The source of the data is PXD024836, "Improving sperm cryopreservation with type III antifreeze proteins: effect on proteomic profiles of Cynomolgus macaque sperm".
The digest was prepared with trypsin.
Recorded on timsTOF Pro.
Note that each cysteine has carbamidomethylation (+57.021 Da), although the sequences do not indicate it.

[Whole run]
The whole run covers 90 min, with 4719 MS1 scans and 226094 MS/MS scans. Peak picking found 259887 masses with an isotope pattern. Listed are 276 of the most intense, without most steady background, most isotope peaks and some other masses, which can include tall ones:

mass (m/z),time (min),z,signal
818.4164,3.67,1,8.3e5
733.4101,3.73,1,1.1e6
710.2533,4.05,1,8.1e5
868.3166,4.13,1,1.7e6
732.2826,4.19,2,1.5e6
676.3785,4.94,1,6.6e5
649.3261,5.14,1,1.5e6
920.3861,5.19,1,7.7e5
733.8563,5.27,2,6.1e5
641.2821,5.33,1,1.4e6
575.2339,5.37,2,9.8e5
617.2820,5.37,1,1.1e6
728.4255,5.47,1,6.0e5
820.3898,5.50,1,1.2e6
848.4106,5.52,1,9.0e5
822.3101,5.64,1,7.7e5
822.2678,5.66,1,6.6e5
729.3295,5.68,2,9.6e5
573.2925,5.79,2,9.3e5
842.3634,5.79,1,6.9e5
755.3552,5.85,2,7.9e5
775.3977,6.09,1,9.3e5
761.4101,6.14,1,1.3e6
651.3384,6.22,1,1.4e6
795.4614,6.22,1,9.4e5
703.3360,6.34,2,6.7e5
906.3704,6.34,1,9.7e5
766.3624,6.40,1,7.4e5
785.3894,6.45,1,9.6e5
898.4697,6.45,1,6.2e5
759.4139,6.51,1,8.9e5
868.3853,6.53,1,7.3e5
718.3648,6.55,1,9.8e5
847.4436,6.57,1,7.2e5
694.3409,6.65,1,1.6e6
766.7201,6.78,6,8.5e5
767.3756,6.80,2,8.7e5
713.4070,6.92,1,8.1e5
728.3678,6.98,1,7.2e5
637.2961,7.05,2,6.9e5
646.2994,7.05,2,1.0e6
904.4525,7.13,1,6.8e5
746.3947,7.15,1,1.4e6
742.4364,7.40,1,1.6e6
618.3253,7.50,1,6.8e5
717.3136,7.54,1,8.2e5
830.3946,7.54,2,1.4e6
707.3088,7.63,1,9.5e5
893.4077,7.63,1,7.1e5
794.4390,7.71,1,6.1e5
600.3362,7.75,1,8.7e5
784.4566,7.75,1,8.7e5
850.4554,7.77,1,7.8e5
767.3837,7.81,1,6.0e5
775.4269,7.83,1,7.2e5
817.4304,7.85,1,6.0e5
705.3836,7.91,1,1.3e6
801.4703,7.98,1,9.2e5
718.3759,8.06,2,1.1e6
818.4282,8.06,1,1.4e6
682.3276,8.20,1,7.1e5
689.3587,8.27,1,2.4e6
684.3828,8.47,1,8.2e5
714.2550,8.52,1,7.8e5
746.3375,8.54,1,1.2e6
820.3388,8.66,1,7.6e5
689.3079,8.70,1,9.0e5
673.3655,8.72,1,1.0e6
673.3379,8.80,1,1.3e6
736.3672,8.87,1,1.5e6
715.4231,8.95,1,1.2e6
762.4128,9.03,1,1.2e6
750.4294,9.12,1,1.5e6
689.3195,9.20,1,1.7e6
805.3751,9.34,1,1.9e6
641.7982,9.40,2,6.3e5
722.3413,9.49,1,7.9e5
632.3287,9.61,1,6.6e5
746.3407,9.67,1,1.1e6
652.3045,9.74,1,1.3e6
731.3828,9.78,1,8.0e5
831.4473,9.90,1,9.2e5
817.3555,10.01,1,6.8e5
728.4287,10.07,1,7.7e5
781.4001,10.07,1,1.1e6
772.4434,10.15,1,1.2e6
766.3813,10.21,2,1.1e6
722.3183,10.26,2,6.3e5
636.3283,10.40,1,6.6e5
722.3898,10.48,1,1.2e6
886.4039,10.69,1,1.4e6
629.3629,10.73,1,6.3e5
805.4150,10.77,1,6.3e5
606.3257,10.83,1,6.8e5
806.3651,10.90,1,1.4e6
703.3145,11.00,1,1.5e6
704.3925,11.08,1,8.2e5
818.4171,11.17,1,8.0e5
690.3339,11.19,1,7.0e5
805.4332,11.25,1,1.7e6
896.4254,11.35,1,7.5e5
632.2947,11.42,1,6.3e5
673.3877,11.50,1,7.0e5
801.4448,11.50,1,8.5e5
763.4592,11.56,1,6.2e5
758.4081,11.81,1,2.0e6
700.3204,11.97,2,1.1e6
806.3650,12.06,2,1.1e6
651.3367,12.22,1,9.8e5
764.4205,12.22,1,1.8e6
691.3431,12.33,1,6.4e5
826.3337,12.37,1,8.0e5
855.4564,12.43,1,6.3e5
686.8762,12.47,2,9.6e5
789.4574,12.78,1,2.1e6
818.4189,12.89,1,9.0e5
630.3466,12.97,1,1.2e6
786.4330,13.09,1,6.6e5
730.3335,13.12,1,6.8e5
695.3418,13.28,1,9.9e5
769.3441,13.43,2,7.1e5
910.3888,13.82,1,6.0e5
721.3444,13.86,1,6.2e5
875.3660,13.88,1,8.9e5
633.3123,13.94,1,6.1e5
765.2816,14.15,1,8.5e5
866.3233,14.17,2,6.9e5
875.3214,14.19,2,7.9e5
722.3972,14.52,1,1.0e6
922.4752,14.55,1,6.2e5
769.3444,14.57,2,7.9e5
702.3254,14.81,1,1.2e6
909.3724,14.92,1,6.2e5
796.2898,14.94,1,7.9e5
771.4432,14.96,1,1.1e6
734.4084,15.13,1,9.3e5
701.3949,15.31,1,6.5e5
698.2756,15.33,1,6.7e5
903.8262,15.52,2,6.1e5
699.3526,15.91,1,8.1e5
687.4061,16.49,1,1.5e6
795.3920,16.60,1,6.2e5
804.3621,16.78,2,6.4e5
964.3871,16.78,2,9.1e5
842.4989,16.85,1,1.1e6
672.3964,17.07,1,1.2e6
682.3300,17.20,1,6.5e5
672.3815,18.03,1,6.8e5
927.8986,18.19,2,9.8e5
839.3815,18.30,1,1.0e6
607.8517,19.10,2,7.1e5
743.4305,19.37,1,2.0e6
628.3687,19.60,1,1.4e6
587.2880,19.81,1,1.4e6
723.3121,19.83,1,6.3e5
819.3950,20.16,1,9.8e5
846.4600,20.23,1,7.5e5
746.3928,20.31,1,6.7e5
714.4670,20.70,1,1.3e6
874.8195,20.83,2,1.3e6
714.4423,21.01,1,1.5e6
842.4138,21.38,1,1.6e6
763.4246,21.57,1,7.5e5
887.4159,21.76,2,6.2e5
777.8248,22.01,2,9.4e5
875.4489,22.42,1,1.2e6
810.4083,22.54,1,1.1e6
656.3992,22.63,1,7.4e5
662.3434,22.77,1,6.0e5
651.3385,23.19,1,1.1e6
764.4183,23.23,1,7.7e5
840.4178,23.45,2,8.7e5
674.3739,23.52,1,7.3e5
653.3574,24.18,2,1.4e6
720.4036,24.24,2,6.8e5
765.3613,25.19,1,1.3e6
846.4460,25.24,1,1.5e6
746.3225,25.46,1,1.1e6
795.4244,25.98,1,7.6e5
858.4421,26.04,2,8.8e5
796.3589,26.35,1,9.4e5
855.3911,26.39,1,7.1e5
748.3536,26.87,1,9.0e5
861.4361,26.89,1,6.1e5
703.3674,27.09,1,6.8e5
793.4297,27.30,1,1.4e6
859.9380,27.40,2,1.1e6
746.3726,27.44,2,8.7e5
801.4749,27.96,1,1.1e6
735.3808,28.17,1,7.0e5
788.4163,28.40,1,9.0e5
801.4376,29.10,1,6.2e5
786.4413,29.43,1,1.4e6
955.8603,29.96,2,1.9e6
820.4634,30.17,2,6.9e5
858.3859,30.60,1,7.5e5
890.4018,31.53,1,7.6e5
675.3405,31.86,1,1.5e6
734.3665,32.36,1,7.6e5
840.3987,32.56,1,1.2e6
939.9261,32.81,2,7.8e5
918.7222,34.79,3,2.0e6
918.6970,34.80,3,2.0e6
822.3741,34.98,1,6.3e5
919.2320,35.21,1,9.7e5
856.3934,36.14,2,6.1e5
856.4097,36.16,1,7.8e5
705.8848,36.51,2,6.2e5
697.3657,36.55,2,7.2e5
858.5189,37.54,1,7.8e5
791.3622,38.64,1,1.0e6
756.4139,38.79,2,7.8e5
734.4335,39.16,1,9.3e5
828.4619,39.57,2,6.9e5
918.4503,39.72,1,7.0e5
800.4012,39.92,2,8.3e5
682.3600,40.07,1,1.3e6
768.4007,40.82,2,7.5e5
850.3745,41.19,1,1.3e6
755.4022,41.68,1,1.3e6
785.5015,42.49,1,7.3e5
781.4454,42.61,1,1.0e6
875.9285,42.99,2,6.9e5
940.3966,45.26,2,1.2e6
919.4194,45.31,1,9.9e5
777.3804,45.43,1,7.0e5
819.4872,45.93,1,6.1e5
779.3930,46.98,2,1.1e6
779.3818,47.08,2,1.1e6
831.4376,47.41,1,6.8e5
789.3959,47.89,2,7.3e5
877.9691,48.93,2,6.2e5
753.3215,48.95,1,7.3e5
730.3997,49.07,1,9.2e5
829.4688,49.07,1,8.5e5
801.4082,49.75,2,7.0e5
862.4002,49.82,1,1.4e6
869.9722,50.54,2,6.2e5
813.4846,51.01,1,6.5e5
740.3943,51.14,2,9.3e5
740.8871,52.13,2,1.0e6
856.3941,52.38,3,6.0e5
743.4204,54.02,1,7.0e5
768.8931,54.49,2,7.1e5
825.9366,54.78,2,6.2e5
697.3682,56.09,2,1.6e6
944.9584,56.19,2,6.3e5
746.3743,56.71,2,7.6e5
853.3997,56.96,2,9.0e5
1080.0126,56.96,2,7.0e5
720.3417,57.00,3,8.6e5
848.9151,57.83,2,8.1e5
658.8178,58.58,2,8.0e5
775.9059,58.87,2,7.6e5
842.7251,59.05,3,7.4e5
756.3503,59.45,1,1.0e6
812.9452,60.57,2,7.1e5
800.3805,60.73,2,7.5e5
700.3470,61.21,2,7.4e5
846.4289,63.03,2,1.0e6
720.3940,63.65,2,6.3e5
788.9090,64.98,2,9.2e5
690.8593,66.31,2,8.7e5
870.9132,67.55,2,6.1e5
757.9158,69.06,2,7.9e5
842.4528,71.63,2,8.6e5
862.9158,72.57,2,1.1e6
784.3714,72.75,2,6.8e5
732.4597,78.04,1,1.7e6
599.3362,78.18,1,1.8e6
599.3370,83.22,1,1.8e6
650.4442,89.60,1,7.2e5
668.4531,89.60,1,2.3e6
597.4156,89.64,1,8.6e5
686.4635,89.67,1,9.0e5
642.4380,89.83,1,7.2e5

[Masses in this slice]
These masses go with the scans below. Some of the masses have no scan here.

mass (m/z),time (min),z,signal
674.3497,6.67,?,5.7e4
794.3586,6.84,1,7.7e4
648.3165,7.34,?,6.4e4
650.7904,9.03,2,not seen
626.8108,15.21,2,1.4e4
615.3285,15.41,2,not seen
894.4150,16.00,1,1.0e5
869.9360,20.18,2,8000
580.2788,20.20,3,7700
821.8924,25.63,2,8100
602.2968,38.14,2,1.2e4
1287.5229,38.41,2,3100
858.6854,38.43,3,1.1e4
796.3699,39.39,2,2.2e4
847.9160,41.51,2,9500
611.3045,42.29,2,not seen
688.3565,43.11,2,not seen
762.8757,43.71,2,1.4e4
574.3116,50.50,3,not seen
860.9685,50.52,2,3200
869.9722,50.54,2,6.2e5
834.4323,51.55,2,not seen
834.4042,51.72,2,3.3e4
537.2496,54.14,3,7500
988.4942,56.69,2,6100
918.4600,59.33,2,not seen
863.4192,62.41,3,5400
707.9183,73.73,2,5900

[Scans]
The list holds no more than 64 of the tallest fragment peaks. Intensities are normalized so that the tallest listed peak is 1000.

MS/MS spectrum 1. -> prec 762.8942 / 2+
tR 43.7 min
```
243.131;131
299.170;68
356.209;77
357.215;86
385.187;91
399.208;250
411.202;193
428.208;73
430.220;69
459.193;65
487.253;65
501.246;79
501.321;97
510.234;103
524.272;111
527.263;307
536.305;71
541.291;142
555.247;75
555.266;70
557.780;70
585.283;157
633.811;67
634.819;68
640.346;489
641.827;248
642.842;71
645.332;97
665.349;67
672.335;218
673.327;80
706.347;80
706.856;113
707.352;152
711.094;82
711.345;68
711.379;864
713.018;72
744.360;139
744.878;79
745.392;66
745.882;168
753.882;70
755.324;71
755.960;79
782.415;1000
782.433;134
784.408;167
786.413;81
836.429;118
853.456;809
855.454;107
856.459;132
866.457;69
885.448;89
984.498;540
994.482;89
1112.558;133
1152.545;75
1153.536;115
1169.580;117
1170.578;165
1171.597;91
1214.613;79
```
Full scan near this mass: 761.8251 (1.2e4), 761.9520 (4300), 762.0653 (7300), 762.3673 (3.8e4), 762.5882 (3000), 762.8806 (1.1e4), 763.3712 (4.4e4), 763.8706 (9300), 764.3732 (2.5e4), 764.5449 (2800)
Explained peaks: 711.379 y6, 853.456 y8, 984.498 y9, 640.346 y5, 527.263 y4, 399.208 y3, 641.827 y12²⁺, 672.335 b6, 1170.578 y11+i, 585.283 y11²⁺, 541.291 b5, 782.433 y7, 1112.558 y10, 243.131 b2, 836.429 y8-NH3, 1169.580 y11, 524.272 b5-NH3, 510.234 y4-NH3, 885.448 b9, 706.347 y13²⁺, 356.209 b3, 1152.545 y11-NH3, 428.208 internal-ELGQ, 753.882 precursor-H2O²⁺, 299.170 internal-LGQ
Sequence: IELGQMAAALQSHR
Confidence: very strong

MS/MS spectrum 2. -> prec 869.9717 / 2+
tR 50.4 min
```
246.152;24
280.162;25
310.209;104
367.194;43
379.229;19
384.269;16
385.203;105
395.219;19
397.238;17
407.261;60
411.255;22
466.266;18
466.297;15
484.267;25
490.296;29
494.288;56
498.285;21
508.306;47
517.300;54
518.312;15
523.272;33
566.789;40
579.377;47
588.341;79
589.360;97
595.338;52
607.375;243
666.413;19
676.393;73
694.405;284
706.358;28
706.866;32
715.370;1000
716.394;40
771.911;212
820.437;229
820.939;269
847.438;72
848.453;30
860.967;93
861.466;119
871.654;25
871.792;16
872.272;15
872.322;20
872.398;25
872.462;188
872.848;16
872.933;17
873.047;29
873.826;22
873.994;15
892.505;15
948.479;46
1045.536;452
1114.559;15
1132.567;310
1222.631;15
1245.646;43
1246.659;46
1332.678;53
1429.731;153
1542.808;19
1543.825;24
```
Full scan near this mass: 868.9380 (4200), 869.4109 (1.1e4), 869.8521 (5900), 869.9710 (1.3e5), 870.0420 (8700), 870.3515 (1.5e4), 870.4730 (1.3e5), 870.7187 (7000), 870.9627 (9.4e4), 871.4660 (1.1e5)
Explained peaks: 715.370 y14²⁺, 1045.536 y10, 1132.567 y11, 694.405 b7, 820.939 y16²⁺+i, 607.375 b6, 820.437 y16²⁺, 771.911 y15²⁺, 1429.731 y14, 861.466 precursor-NH3²⁺, 385.203 internal-PSLS, 310.209 b3, 589.360 b6-H2O, 860.967 precursor-H2O²⁺, 588.341 y6, 676.393 b7-H2O, 847.438 y8, 407.261 b4, 494.288 b5, 517.300 y5, 1332.678 y13, 595.338 internal-PLPSLS, 508.306 internal-PLPSL, 579.377 a6, 948.479 y9, 1246.659 y12+i, 1245.646 y12, 566.789 y11²⁺, 716.394 y7, 523.272 y10²⁺, 706.866 y14-H2O²⁺+i, 706.358 y14-H2O²⁺, 246.152 y2, 411.255 internal-LPSL, 666.413 a7, 1542.808 y15, 892.505 b9, 466.297 a5, 1222.631 b12, 1114.559 y11-H2O
Sequence: VPLPSLSPTMQAGTIAR
Confidence: very strong

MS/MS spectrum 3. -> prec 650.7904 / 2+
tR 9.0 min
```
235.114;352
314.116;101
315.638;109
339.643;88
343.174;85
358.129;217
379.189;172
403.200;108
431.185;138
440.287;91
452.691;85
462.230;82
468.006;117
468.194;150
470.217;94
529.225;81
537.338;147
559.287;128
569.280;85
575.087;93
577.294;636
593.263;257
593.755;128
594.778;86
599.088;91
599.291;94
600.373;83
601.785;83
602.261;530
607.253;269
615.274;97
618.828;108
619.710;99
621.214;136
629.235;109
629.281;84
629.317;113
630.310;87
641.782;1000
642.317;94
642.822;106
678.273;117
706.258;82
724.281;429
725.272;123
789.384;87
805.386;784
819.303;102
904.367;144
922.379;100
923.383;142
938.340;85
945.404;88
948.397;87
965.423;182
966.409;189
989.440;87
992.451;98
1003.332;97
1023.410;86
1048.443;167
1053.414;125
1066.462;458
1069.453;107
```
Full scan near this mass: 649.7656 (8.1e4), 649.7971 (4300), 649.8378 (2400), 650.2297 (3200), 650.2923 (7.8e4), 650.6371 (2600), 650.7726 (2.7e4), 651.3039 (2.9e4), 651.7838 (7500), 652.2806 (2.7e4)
Explained peaks: 641.782 precursor-H2O²⁺, 805.386 y7, 577.294 y5, 602.261 y10²⁺, 1066.462 y9, 724.281 b6, 235.114 b2, 593.263 y10-H2O²⁺, 965.423 y8, 379.189 y3, 1048.443 y9-H2O, 904.367 b8-H2O, 559.287 y5-H2O, 593.755 y10-NH3²⁺, 1053.414 b9, 403.200 y7²⁺, 922.379 b8, 948.397 y8-NH3, 452.691 b8-H2O²⁺, 462.230 y4-H2O, 706.258 b6-H2O
Sequence: PHTCPMPTMTK
Confidence: very strong

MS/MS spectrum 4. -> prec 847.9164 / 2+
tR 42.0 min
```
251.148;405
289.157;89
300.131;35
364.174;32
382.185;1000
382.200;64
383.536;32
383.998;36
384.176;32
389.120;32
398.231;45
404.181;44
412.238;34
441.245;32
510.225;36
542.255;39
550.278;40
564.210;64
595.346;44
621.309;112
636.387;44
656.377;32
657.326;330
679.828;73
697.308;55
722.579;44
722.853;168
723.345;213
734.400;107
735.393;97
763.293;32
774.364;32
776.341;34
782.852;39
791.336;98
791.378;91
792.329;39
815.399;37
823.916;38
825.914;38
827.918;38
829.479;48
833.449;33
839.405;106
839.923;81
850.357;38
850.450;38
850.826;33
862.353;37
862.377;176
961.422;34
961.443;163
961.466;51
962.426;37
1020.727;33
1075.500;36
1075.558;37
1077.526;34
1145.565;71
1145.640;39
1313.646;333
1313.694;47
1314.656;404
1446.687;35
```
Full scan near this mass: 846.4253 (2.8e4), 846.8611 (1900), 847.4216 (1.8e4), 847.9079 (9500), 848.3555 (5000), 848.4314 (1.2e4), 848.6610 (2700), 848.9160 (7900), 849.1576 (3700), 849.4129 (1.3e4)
Explained peaks: 382.185 b3, 251.148 b2, 1314.656 y12+i, 1313.646 y12, 657.326 y12²⁺, 862.377 y7, 722.853 y13²⁺, 961.443 y8, 621.309 b6, 734.400 b7, 839.405 precursor-NH3²⁺, 791.336 y6, 791.378 y14²⁺, 289.157 y2, 1145.565 y10, 564.210 y4, 404.181 y3, 550.278 b5, 782.852 y14-NH3²⁺, 833.449 b8, 364.174 b3-H2O
Sequence: IHMPAALVANLCDNR
Confidence: very strong

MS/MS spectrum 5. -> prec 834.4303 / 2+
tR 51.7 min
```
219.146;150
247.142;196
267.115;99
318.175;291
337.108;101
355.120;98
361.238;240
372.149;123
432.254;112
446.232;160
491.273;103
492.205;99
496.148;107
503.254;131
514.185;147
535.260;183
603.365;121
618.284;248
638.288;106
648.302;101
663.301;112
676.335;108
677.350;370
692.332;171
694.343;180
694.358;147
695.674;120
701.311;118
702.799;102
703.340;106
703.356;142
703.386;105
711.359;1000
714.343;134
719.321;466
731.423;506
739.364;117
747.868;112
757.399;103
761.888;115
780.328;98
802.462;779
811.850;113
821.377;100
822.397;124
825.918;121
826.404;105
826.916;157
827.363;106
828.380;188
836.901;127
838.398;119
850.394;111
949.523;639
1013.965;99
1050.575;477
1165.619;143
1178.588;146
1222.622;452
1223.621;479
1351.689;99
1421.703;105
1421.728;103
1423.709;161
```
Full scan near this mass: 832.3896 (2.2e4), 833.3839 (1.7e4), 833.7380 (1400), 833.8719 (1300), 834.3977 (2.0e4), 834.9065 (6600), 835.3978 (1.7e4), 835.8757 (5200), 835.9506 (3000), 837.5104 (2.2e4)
Explained peaks: 711.359 y13²⁺, 802.462 y7, 949.523 y8, 731.423 y6, 1223.621 y11+i, 1050.575 y9, 719.321 b7, 1222.622 y11, 318.175 b3, 618.284 b6, 361.238 y3, 247.142 b2, 446.232 b4, 219.146 a2, 1178.588 b11, 1165.619 y10, 503.254 b5, 372.149 internal-AQGD, 603.365 y5, 825.918 precursor-NH3²⁺, 701.311 b7-H2O, 1421.728 y13
Sequence: FVAQGDTFAQLETLK
Confidence: very strong

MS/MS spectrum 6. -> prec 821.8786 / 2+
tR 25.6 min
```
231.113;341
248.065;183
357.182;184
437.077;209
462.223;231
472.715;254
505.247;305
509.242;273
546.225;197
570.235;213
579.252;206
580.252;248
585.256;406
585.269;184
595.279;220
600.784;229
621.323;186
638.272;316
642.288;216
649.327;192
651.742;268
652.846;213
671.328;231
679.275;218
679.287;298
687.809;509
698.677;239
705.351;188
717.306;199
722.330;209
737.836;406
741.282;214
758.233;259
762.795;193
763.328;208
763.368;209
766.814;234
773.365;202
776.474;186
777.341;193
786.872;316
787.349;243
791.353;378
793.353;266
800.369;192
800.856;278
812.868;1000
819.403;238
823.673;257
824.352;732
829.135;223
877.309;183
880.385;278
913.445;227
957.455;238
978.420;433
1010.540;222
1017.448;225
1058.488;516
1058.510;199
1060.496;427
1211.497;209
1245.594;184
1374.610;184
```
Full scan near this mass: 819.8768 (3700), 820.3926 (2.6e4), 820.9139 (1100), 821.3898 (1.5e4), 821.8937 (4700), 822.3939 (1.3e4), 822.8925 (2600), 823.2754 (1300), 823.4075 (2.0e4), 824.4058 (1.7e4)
Explained peaks: 812.868 precursor-H2O²⁺, 737.836 y12²⁺, 880.385 b8, 957.455 y8, 763.368 y6, 1058.510 y9, 649.327 y5, 585.269 b5
Sequence: APTWETHGNLMTER
Confidence: weak

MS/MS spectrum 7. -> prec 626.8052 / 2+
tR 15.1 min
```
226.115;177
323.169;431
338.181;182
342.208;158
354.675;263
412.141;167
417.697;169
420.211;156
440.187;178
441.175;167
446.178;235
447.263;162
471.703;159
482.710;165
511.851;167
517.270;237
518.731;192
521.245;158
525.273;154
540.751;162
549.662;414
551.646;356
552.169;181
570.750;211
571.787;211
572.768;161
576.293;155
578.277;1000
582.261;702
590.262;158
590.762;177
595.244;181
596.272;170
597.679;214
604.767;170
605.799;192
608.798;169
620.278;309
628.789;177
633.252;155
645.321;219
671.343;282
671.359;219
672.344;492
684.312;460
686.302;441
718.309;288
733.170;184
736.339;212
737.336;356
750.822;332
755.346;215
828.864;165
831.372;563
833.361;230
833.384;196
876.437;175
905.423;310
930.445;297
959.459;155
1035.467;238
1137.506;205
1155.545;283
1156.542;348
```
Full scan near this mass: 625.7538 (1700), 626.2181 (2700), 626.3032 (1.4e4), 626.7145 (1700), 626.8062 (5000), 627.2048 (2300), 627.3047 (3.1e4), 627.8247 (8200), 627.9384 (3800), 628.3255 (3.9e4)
Explained peaks: 578.277 y11²⁺, 582.261 b5, 831.372 y8, 323.169 b3, 1156.542 y11+i, 930.445 y9, 718.309 b7-H2O, 1155.545 y11, 1035.467 b10, 517.270 y5, 671.359 y7, 736.339 b7, 833.384 b8, 226.115 internal-GPA, 521.245 y10-NH3²⁺
Sequence: PPQVCPGPAMAK
Confidence: very strong

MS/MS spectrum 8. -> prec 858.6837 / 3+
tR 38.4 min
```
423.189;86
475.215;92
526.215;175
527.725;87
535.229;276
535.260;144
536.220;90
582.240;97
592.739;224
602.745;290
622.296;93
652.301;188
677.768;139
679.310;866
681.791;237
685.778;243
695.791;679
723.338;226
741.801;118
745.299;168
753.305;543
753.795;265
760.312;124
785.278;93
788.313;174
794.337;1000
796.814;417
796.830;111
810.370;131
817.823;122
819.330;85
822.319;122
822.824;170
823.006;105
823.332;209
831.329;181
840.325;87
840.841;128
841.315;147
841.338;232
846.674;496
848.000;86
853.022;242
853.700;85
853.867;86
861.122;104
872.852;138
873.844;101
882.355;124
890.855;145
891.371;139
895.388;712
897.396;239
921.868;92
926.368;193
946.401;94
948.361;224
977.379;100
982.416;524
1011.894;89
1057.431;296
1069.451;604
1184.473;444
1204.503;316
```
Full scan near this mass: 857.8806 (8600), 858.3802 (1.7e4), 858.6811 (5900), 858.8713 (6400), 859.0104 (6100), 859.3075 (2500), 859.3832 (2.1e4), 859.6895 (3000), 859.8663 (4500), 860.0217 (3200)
Explained peaks: 794.337 y7, 679.310 y6, 895.388 y8, 695.791 b13²⁺, 1069.451 y10, 753.305 b14²⁺, 982.416 y9, 1184.473 y11, 1204.503 b12, 1057.431 b11, 602.745 b12²⁺, 535.229 y10²⁺, 685.778 y12²⁺, 853.022 precursor-NH3³⁺, 897.396 b10, 723.338 b8, 592.739 y11²⁺, 948.361 b18²⁺, 926.368 y16²⁺, 652.301 b7, 831.329 b16-H2O²⁺, 526.215 y10-H2O²⁺, 788.313 b15-NH3²⁺, 890.855 b17²⁺, 535.260 y4, 810.370 b9, 882.355 b17-NH3²⁺, 796.830 b15²⁺, 873.844 y15-H2O²⁺, 622.296 y5, 1011.894 b20-NH3²⁺, 840.325 b16²⁺
Sequence: N(+0.98)GAGLHTASSCFWDSSTDGSCTVR
Confidence: strong

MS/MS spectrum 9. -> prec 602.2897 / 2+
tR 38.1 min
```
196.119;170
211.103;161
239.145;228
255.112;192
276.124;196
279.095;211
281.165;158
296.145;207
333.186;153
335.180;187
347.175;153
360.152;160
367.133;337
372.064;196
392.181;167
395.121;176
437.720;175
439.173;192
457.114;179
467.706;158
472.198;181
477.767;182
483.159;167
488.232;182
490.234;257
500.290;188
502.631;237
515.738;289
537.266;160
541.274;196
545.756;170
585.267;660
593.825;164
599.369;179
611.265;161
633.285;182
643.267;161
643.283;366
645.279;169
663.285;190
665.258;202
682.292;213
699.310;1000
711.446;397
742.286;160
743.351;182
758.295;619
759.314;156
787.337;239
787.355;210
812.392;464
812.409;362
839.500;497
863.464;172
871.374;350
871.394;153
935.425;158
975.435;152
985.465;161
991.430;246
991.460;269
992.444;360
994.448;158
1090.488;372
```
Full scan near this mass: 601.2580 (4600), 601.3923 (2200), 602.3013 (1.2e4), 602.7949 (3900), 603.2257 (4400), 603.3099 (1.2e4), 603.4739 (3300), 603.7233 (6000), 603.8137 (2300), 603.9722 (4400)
Explained peaks: 699.310 y5, 585.267 y4, 1090.488 y8, 812.409 y6, 367.133 internal-NHD, 682.292 y5-NH3, 488.232 y7²⁺, 545.756 y8²⁺, 392.181 b3, 211.103 b2-H2O, 333.186 y2, 871.394 b7
Sequence: LDYLNHDWK
Confidence: very strong

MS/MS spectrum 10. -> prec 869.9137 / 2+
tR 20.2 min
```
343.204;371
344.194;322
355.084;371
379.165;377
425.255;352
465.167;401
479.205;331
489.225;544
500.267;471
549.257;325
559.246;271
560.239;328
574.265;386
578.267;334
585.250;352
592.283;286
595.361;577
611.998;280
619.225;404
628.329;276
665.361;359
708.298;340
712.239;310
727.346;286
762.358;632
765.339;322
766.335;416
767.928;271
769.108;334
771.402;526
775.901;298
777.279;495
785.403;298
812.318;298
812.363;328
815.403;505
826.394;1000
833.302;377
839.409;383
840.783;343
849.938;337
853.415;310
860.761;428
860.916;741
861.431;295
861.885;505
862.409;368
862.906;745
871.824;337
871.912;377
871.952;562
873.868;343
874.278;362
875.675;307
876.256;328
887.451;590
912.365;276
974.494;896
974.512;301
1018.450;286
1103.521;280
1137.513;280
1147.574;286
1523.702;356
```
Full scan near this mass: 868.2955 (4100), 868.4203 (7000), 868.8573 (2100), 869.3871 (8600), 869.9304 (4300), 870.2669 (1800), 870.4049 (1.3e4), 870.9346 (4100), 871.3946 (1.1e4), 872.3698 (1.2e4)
Explained peaks: 826.394 y14²⁺, 860.916 precursor-H2O²⁺, 762.358 y13²⁺, 887.451 y7, 595.361 y5, 489.225 b5, 1523.702 y13, 425.255 y3, 765.339 b7, 974.512 y8, 1103.521 y9
Sequence: SKGESFESYEVAHLR
Confidence: strong

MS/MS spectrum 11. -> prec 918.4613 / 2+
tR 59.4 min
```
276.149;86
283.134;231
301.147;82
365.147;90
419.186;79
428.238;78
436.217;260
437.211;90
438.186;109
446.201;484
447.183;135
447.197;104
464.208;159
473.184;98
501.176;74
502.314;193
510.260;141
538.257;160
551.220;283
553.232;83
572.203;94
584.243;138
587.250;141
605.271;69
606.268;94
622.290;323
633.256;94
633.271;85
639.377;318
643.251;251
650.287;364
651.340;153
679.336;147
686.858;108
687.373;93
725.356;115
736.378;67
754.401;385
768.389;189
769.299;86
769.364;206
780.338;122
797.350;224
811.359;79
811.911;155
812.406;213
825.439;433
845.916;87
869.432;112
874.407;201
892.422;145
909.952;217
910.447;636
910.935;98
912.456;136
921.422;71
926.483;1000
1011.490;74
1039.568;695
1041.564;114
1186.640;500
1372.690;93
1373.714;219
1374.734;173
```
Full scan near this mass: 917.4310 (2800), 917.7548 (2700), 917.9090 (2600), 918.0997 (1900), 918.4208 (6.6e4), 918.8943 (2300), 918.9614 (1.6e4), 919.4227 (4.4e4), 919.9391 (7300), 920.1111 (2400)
Explained peaks: 926.483 y8, 1039.568 y9, 910.447 b7, 1186.640 y10, 446.201 b4-H2O, 825.439 y7, 754.401 y6, 650.287 b5, 622.290 a5, 639.377 y5, 551.220 internal-NSYW, 436.217 a4, 283.134 b3-H2O, 797.350 b6, 909.952 precursor-NH3²⁺, 812.406 y13²⁺+i, 769.364 a6, 502.314 y4, 768.389 y12²⁺, 464.208 b4, 811.911 y13²⁺, 892.422 b7-H2O, 584.243 internal-SYWF, 447.183 b4-NH3, 686.858 y11²⁺, 633.256 b5-NH3, 437.211 internal-ADHL, 276.149 y2, 301.147 b3, 1011.490 b8
Sequence: VNSYWFITADHLIEK
Confidence: very strong

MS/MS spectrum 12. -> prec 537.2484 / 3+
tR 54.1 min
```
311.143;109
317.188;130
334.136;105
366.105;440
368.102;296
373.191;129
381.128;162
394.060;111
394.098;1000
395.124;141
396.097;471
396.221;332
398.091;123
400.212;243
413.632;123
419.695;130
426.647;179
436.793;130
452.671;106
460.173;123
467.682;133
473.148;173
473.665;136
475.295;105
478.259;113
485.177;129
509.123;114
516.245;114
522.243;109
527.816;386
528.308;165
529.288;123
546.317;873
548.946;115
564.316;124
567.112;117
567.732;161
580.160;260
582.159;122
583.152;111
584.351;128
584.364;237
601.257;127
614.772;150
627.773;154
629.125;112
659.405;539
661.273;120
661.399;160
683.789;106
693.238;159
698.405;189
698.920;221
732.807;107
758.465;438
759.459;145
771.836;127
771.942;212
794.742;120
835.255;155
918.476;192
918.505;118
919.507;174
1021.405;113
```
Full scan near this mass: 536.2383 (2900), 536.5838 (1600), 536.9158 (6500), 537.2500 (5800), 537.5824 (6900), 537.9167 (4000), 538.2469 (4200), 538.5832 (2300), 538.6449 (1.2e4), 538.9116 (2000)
Explained peaks: no ion series assigned
Sequence: unassigned

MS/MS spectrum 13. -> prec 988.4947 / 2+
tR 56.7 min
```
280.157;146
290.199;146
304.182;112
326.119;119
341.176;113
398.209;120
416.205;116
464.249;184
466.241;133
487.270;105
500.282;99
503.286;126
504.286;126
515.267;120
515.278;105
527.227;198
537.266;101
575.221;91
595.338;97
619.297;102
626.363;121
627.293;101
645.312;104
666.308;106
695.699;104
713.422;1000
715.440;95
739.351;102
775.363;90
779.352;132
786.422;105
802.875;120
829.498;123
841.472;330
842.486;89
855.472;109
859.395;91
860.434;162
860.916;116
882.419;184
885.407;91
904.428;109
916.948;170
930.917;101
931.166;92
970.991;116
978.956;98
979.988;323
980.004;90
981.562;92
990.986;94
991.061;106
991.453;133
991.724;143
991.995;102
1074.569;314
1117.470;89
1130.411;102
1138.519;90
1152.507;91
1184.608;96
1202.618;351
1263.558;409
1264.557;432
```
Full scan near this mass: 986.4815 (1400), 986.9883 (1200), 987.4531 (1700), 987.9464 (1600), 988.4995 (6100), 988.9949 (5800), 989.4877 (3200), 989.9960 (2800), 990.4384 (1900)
Explained peaks: 713.422 y6, 1264.557 b12+i, 1263.558 b12, 841.472 y7, 979.988 precursor-NH3²⁺, 503.286 y4, 416.205 b5, 341.176 b4-H2O, 515.278 b6, 1184.608 y10-NH3, 885.407 b9-H2O, 775.363 b8
Sequence: SGLTGVEMQTMQPLTNLR
Confidence: weak

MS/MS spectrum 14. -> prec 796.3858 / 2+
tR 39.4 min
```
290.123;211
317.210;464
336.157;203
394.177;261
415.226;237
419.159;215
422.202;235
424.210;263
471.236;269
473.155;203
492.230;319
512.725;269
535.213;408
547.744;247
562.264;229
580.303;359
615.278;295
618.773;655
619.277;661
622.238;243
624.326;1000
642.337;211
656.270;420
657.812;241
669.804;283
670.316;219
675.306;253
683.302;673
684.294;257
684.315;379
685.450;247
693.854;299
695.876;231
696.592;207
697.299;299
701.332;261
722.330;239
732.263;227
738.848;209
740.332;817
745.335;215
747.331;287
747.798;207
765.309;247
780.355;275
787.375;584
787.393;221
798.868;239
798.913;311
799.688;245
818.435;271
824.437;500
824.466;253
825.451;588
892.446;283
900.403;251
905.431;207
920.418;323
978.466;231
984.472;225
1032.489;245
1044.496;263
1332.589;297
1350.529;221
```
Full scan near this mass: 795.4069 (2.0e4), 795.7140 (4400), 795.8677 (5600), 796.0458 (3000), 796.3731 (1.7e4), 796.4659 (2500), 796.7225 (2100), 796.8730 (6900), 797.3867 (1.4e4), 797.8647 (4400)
Explained peaks: 624.326 y6, 683.302 y12²⁺, 619.277 y11²⁺+i, 618.773 y11²⁺, 824.437 y8, 317.210 y3, 1332.589 b12, 471.236 b4, 547.744 b10-H2O²⁺, 984.472 y9, 787.393 precursor-H2O²⁺
Sequence: LIEDHCSLGSYGLK
Confidence: moderate

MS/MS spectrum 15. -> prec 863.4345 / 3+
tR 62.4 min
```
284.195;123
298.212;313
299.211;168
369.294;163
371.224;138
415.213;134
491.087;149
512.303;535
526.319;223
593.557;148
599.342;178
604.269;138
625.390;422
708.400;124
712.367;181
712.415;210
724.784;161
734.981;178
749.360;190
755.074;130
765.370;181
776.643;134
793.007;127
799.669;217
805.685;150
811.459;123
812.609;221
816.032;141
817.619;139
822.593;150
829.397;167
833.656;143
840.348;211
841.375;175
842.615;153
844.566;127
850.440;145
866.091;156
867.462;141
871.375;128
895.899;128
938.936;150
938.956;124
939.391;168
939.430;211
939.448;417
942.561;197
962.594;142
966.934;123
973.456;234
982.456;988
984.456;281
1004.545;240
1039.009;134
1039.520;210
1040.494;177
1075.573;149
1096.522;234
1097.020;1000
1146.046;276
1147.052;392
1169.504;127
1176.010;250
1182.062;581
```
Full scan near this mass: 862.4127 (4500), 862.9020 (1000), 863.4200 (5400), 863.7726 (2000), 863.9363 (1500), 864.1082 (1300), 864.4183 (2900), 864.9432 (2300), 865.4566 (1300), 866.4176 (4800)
Explained peaks: 982.456 y19²⁺, 512.303 b5, 625.390 b6, 298.212 b3, 1146.046 y22²⁺, 973.456 y19-H2O²⁺, 1096.522 y21²⁺, 712.415 b7, 1039.520 y20²⁺+i, 1039.009 y20²⁺, 938.956 y18²⁺, 284.195 internal-IAV
Sequence: LIAVDISPVEGTGSSHFPAYVAAMR
Confidence: weak

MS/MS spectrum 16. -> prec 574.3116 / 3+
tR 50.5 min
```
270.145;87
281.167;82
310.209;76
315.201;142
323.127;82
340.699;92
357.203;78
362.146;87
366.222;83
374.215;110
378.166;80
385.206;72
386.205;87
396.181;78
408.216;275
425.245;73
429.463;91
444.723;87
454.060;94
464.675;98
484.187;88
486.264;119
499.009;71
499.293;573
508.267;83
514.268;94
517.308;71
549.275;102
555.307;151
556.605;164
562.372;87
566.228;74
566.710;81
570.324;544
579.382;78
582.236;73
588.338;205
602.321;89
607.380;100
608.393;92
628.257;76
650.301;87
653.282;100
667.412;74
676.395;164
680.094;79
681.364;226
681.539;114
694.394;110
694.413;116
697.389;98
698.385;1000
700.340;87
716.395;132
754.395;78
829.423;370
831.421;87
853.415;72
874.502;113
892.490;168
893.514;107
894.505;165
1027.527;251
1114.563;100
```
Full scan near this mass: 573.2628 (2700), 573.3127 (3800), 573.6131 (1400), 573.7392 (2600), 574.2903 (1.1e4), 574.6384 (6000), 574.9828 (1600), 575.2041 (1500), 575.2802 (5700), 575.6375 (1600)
Explained peaks: 698.385 y7, 499.293 y5, 570.324 y6, 829.423 y8, 1027.527 y10, 681.364 y7-NH3, 892.490 b9, 676.395 b7-H2O, 694.413 b7, 874.502 b9-H2O, 549.275 y11-NH3²⁺, 607.380 b6, 1114.563 y11, 514.268 y10²⁺, 340.699 y7-H2O²⁺, 579.382 a6, 754.395 y15-NH3²⁺, 310.209 b3, 425.245 y4-NH3, 385.206 internal-PSLS
Sequence: VPLPSLSPTMQAGT(-18.01)IAR
Confidence: very weak

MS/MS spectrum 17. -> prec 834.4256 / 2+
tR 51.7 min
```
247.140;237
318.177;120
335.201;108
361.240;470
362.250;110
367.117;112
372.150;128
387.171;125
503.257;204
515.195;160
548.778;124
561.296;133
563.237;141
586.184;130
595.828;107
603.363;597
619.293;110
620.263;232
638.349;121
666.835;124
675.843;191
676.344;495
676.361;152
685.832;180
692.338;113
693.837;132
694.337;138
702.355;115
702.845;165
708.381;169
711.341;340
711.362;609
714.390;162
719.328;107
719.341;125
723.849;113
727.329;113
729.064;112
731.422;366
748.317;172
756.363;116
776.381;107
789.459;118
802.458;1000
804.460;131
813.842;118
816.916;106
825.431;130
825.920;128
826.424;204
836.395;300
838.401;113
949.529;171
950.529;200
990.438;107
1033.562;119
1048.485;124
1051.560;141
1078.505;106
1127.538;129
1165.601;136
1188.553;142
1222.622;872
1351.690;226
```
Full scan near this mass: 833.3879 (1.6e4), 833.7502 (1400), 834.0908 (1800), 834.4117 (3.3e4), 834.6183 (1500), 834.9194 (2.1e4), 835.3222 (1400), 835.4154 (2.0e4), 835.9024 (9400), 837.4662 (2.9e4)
Same precursor as scan 5 and at about the same time. Shared peaks include scan 5's y3, y5, y6, y7, y8, y10, y11 and y13²⁺.
Explained peaks: 802.458 y7, 1222.622 y11, 711.362 y13²⁺, 603.363 y5, 361.240 y3, 731.422 y6, 247.140 b2, 503.257 b5, 826.424 precursor-NH3²⁺+i, 950.529 y8+i, 675.843 y12²⁺, 949.529 y8, 702.845 y13-NH3²⁺, 714.390 y6-NH3, 1165.601 y10, 825.431 precursor-H2O²⁺, 372.150 internal-AQGD, 825.920 precursor-NH3²⁺, 666.835 y12-H2O²⁺, 318.177 b3, 702.355 y13-H2O²⁺, 719.328 b7
Sequence: FVAQGDTFAQLETLK
Confidence: very strong

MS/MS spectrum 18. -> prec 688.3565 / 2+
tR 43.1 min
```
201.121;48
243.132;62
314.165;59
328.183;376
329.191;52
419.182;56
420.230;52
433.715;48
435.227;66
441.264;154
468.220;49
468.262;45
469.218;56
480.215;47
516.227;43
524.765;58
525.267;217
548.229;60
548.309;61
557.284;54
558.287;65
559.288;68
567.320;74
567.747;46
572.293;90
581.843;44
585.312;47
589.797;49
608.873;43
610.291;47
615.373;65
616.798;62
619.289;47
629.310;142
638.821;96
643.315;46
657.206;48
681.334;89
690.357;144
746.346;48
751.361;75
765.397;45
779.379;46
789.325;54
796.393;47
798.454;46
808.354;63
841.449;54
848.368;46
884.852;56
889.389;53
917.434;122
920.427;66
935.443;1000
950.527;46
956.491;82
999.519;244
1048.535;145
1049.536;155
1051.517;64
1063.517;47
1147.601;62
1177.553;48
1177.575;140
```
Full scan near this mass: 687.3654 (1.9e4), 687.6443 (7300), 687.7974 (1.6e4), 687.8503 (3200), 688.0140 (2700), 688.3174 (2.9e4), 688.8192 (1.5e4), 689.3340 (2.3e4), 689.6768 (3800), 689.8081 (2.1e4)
Explained peaks: 935.443 y8, 328.183 b3, 1049.536 y9+i, 441.264 b4, 1048.535 y9, 629.310 internal-PSGHHL, 1177.575 y10, 917.434 y8-H2O, 638.821 y11²⁺, 956.491 b9, 751.361 y6, 243.132 internal-EL, 524.765 y9²⁺, 557.284 y4, 420.230 y3, 468.220 y8²⁺, 516.227 internal-PSGHH
Sequence: VVELPSGHHLCK
Confidence: very strong

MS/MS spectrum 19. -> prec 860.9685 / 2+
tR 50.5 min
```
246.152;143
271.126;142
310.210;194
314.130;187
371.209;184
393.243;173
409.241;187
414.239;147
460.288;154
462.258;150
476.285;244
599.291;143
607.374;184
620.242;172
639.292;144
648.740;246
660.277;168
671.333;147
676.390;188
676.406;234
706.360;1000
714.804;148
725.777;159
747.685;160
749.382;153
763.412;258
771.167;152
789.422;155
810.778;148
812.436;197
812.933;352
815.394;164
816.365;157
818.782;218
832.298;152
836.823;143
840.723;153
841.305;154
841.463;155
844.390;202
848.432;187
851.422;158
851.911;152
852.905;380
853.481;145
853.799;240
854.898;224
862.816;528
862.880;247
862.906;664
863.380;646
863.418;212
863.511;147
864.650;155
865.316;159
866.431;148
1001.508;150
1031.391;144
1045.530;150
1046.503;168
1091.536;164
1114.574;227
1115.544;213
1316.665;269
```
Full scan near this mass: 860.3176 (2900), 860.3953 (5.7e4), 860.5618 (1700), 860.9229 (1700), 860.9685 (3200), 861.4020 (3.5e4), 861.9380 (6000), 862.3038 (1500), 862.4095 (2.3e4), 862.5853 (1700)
Explained peaks: no ion series assigned
Sequence: unassigned

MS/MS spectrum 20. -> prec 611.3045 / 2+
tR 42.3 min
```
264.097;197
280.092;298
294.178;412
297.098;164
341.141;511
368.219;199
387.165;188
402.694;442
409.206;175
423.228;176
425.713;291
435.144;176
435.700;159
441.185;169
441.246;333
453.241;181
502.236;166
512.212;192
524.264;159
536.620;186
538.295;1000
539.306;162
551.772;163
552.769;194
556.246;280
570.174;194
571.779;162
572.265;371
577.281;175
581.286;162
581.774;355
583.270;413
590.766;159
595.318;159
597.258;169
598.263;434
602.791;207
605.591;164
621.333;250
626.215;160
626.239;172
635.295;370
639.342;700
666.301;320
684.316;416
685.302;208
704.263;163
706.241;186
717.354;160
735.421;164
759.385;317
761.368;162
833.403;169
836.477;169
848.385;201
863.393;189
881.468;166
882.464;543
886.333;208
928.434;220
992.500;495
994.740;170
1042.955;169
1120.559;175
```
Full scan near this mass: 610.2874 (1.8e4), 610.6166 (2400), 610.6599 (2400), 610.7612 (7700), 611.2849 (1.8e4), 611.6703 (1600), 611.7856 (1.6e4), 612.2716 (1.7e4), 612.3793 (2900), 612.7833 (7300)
Explained peaks: 538.295 y4, 639.342 y5, 341.141 b3, 992.500 y8, 684.316 b6, 583.270 b5, 294.178 y2, 441.246 y3, 666.301 b6-H2O, 621.333 y5-H2O, 928.434 b8, 602.791 precursor-NH3²⁺, 1120.559 y9, 881.468 y7, 551.772 y9-H2O²⁺
Sequence: TQE(-18.01)ELTPFFK
Confidence: strong

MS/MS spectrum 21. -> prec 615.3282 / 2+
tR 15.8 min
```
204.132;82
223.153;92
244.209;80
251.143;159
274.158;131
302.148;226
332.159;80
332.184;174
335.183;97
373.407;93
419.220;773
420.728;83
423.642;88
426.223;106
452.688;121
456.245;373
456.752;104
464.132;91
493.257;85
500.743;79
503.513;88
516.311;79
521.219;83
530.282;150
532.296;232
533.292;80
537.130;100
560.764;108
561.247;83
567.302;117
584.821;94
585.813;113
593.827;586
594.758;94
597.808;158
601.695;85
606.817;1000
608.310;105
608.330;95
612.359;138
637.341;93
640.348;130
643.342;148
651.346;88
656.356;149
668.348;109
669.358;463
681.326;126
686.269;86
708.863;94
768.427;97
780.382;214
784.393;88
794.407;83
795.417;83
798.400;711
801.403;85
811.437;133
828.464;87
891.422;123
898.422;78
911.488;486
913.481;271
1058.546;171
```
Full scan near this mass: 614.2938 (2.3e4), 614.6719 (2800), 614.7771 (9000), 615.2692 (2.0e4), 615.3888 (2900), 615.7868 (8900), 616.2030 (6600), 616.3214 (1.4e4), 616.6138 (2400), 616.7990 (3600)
Explained peaks: 606.817 precursor-NH3²⁺, 419.220 y5, 798.400 y8, 911.488 y9, 669.358 y7, 456.245 y9²⁺, 302.148 b2-NH3, 1058.546 y10, 811.437 b6, 681.326 b5-NH3, 335.183 y7²⁺, 651.346 y7-H2O, 794.407 b6-NH3, 795.417 b6-NH3+i, 204.132 y2
Sequence: K(+43.01)FLEHLSGAGK
Confidence: strong

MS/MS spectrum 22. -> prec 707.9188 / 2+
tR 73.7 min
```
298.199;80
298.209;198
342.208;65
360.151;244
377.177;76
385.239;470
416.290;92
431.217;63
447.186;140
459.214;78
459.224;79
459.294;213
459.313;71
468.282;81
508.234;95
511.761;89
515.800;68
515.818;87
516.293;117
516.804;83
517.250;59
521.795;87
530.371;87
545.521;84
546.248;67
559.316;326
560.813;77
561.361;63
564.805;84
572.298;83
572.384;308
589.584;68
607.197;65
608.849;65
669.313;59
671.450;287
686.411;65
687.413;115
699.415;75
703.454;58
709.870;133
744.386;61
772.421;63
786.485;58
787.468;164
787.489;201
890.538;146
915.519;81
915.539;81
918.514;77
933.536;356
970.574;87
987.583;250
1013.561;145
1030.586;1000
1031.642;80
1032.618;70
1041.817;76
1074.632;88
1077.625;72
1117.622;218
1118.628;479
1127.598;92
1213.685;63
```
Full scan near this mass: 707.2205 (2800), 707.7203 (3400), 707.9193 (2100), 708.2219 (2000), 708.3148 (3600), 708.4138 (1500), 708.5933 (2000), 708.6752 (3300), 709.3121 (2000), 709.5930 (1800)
Explained peaks: 1030.586 y8, 385.239 b4, 933.536 y7, 559.316 y9²⁺, 572.384 y4, 671.450 y5, 360.151 internal-PFD, 1117.622 y9, 459.294 y3, 298.209 b3, 1013.561 y8-NH3, 447.186 internal-SPFD, 572.298 internal-PFDVI, 915.539 y7-H2O, 699.415 precursor-NH3²⁺, 515.800 y8²⁺, 1213.685 y10-NH3, 744.386 b7, 786.485 y6
Sequence: ALISPFDVIK(+43.01)IR
Confidence: strong

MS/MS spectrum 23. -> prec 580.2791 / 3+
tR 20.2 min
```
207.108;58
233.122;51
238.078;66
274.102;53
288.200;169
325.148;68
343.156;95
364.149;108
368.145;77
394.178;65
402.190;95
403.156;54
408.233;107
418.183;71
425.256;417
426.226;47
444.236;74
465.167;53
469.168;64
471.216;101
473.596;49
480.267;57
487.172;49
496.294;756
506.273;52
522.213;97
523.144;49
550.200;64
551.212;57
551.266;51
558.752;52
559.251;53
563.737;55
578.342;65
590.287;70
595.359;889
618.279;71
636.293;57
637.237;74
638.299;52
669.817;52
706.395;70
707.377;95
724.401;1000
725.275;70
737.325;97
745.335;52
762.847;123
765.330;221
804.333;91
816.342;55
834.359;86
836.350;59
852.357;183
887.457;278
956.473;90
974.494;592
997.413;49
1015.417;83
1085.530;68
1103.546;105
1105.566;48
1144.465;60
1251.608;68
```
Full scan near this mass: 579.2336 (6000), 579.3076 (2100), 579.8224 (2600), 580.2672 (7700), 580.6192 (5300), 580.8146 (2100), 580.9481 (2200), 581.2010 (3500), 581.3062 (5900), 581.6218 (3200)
Same neutral mass as scan 10, at another charge and at about the same time. The peaks in common include scan 10's b7, y3, y5, y7, y8 and y9.
Explained peaks: 724.401 y6, 595.359 y5, 496.294 y4, 974.494 y8, 425.256 y3, 887.457 y7, 765.330 b7, 852.357 b8, 288.200 y2, 364.149 internal-ESF, 408.233 y3-NH3, 1103.546 y9, 471.216 b5-H2O, 402.190 b4, 707.377 y6-NH3, 956.473 y8-H2O, 834.359 b8-H2O, 1015.417 b9, 444.236 y7²⁺, 618.279 b6-H2O, 706.395 y6-H2O, 1085.530 y9-H2O, 578.342 y5-NH3, 1144.465 b10, 636.293 b6, 563.737 b10-H2O²⁺, 274.102 internal-GES, 551.266 y14³⁺, 997.413 b9-H2O
Sequence: SKGESFESYEVAHLR
Confidence: very strong

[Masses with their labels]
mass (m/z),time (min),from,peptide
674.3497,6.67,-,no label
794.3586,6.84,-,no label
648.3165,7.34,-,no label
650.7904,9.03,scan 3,PHTCPMPTMTK
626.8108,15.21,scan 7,PPQVCPGPAMAK
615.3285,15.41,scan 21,K(+43.01)FLEHLSGAGK
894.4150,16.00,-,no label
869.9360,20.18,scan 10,SKGESFESYEVAHLR
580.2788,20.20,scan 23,SKGESFESYEVAHLR
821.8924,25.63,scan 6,APTWETHGNLMTER (only a guess)
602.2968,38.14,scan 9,LDYLNHDWK
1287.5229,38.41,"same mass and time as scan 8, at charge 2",N(+0.98)GAGLHTASSCFWDSSTDGSCTVR
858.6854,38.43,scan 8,N(+0.98)GAGLHTASSCFWDSSTDGSCTVR
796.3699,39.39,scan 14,LIEDHCSLGSYGLK (uncertain)
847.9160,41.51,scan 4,IHMPAALVANLCDNR
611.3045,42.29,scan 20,TQE(-18.01)ELTPFFK
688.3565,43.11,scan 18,VVELPSGHHLCK
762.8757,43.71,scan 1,IELGQMAAALQSHR
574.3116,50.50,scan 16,VPLPSLSPTMQAGT(-18.01)IAR (only a guess)
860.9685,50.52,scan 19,no label
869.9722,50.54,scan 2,VPLPSLSPTMQAGTIAR
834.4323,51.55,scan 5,FVAQGDTFAQLETLK
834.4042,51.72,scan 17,FVAQGDTFAQLETLK
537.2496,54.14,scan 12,no label
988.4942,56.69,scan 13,SGLTGVEMQTMQPLTNLR (uncertain)
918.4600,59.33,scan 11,VNSYWFITADHLIEK
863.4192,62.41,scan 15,LIAVDISPVEGTGSSHFPAYVAAMR (uncertain)
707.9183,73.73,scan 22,ALISPFDVIK(+43.01)IR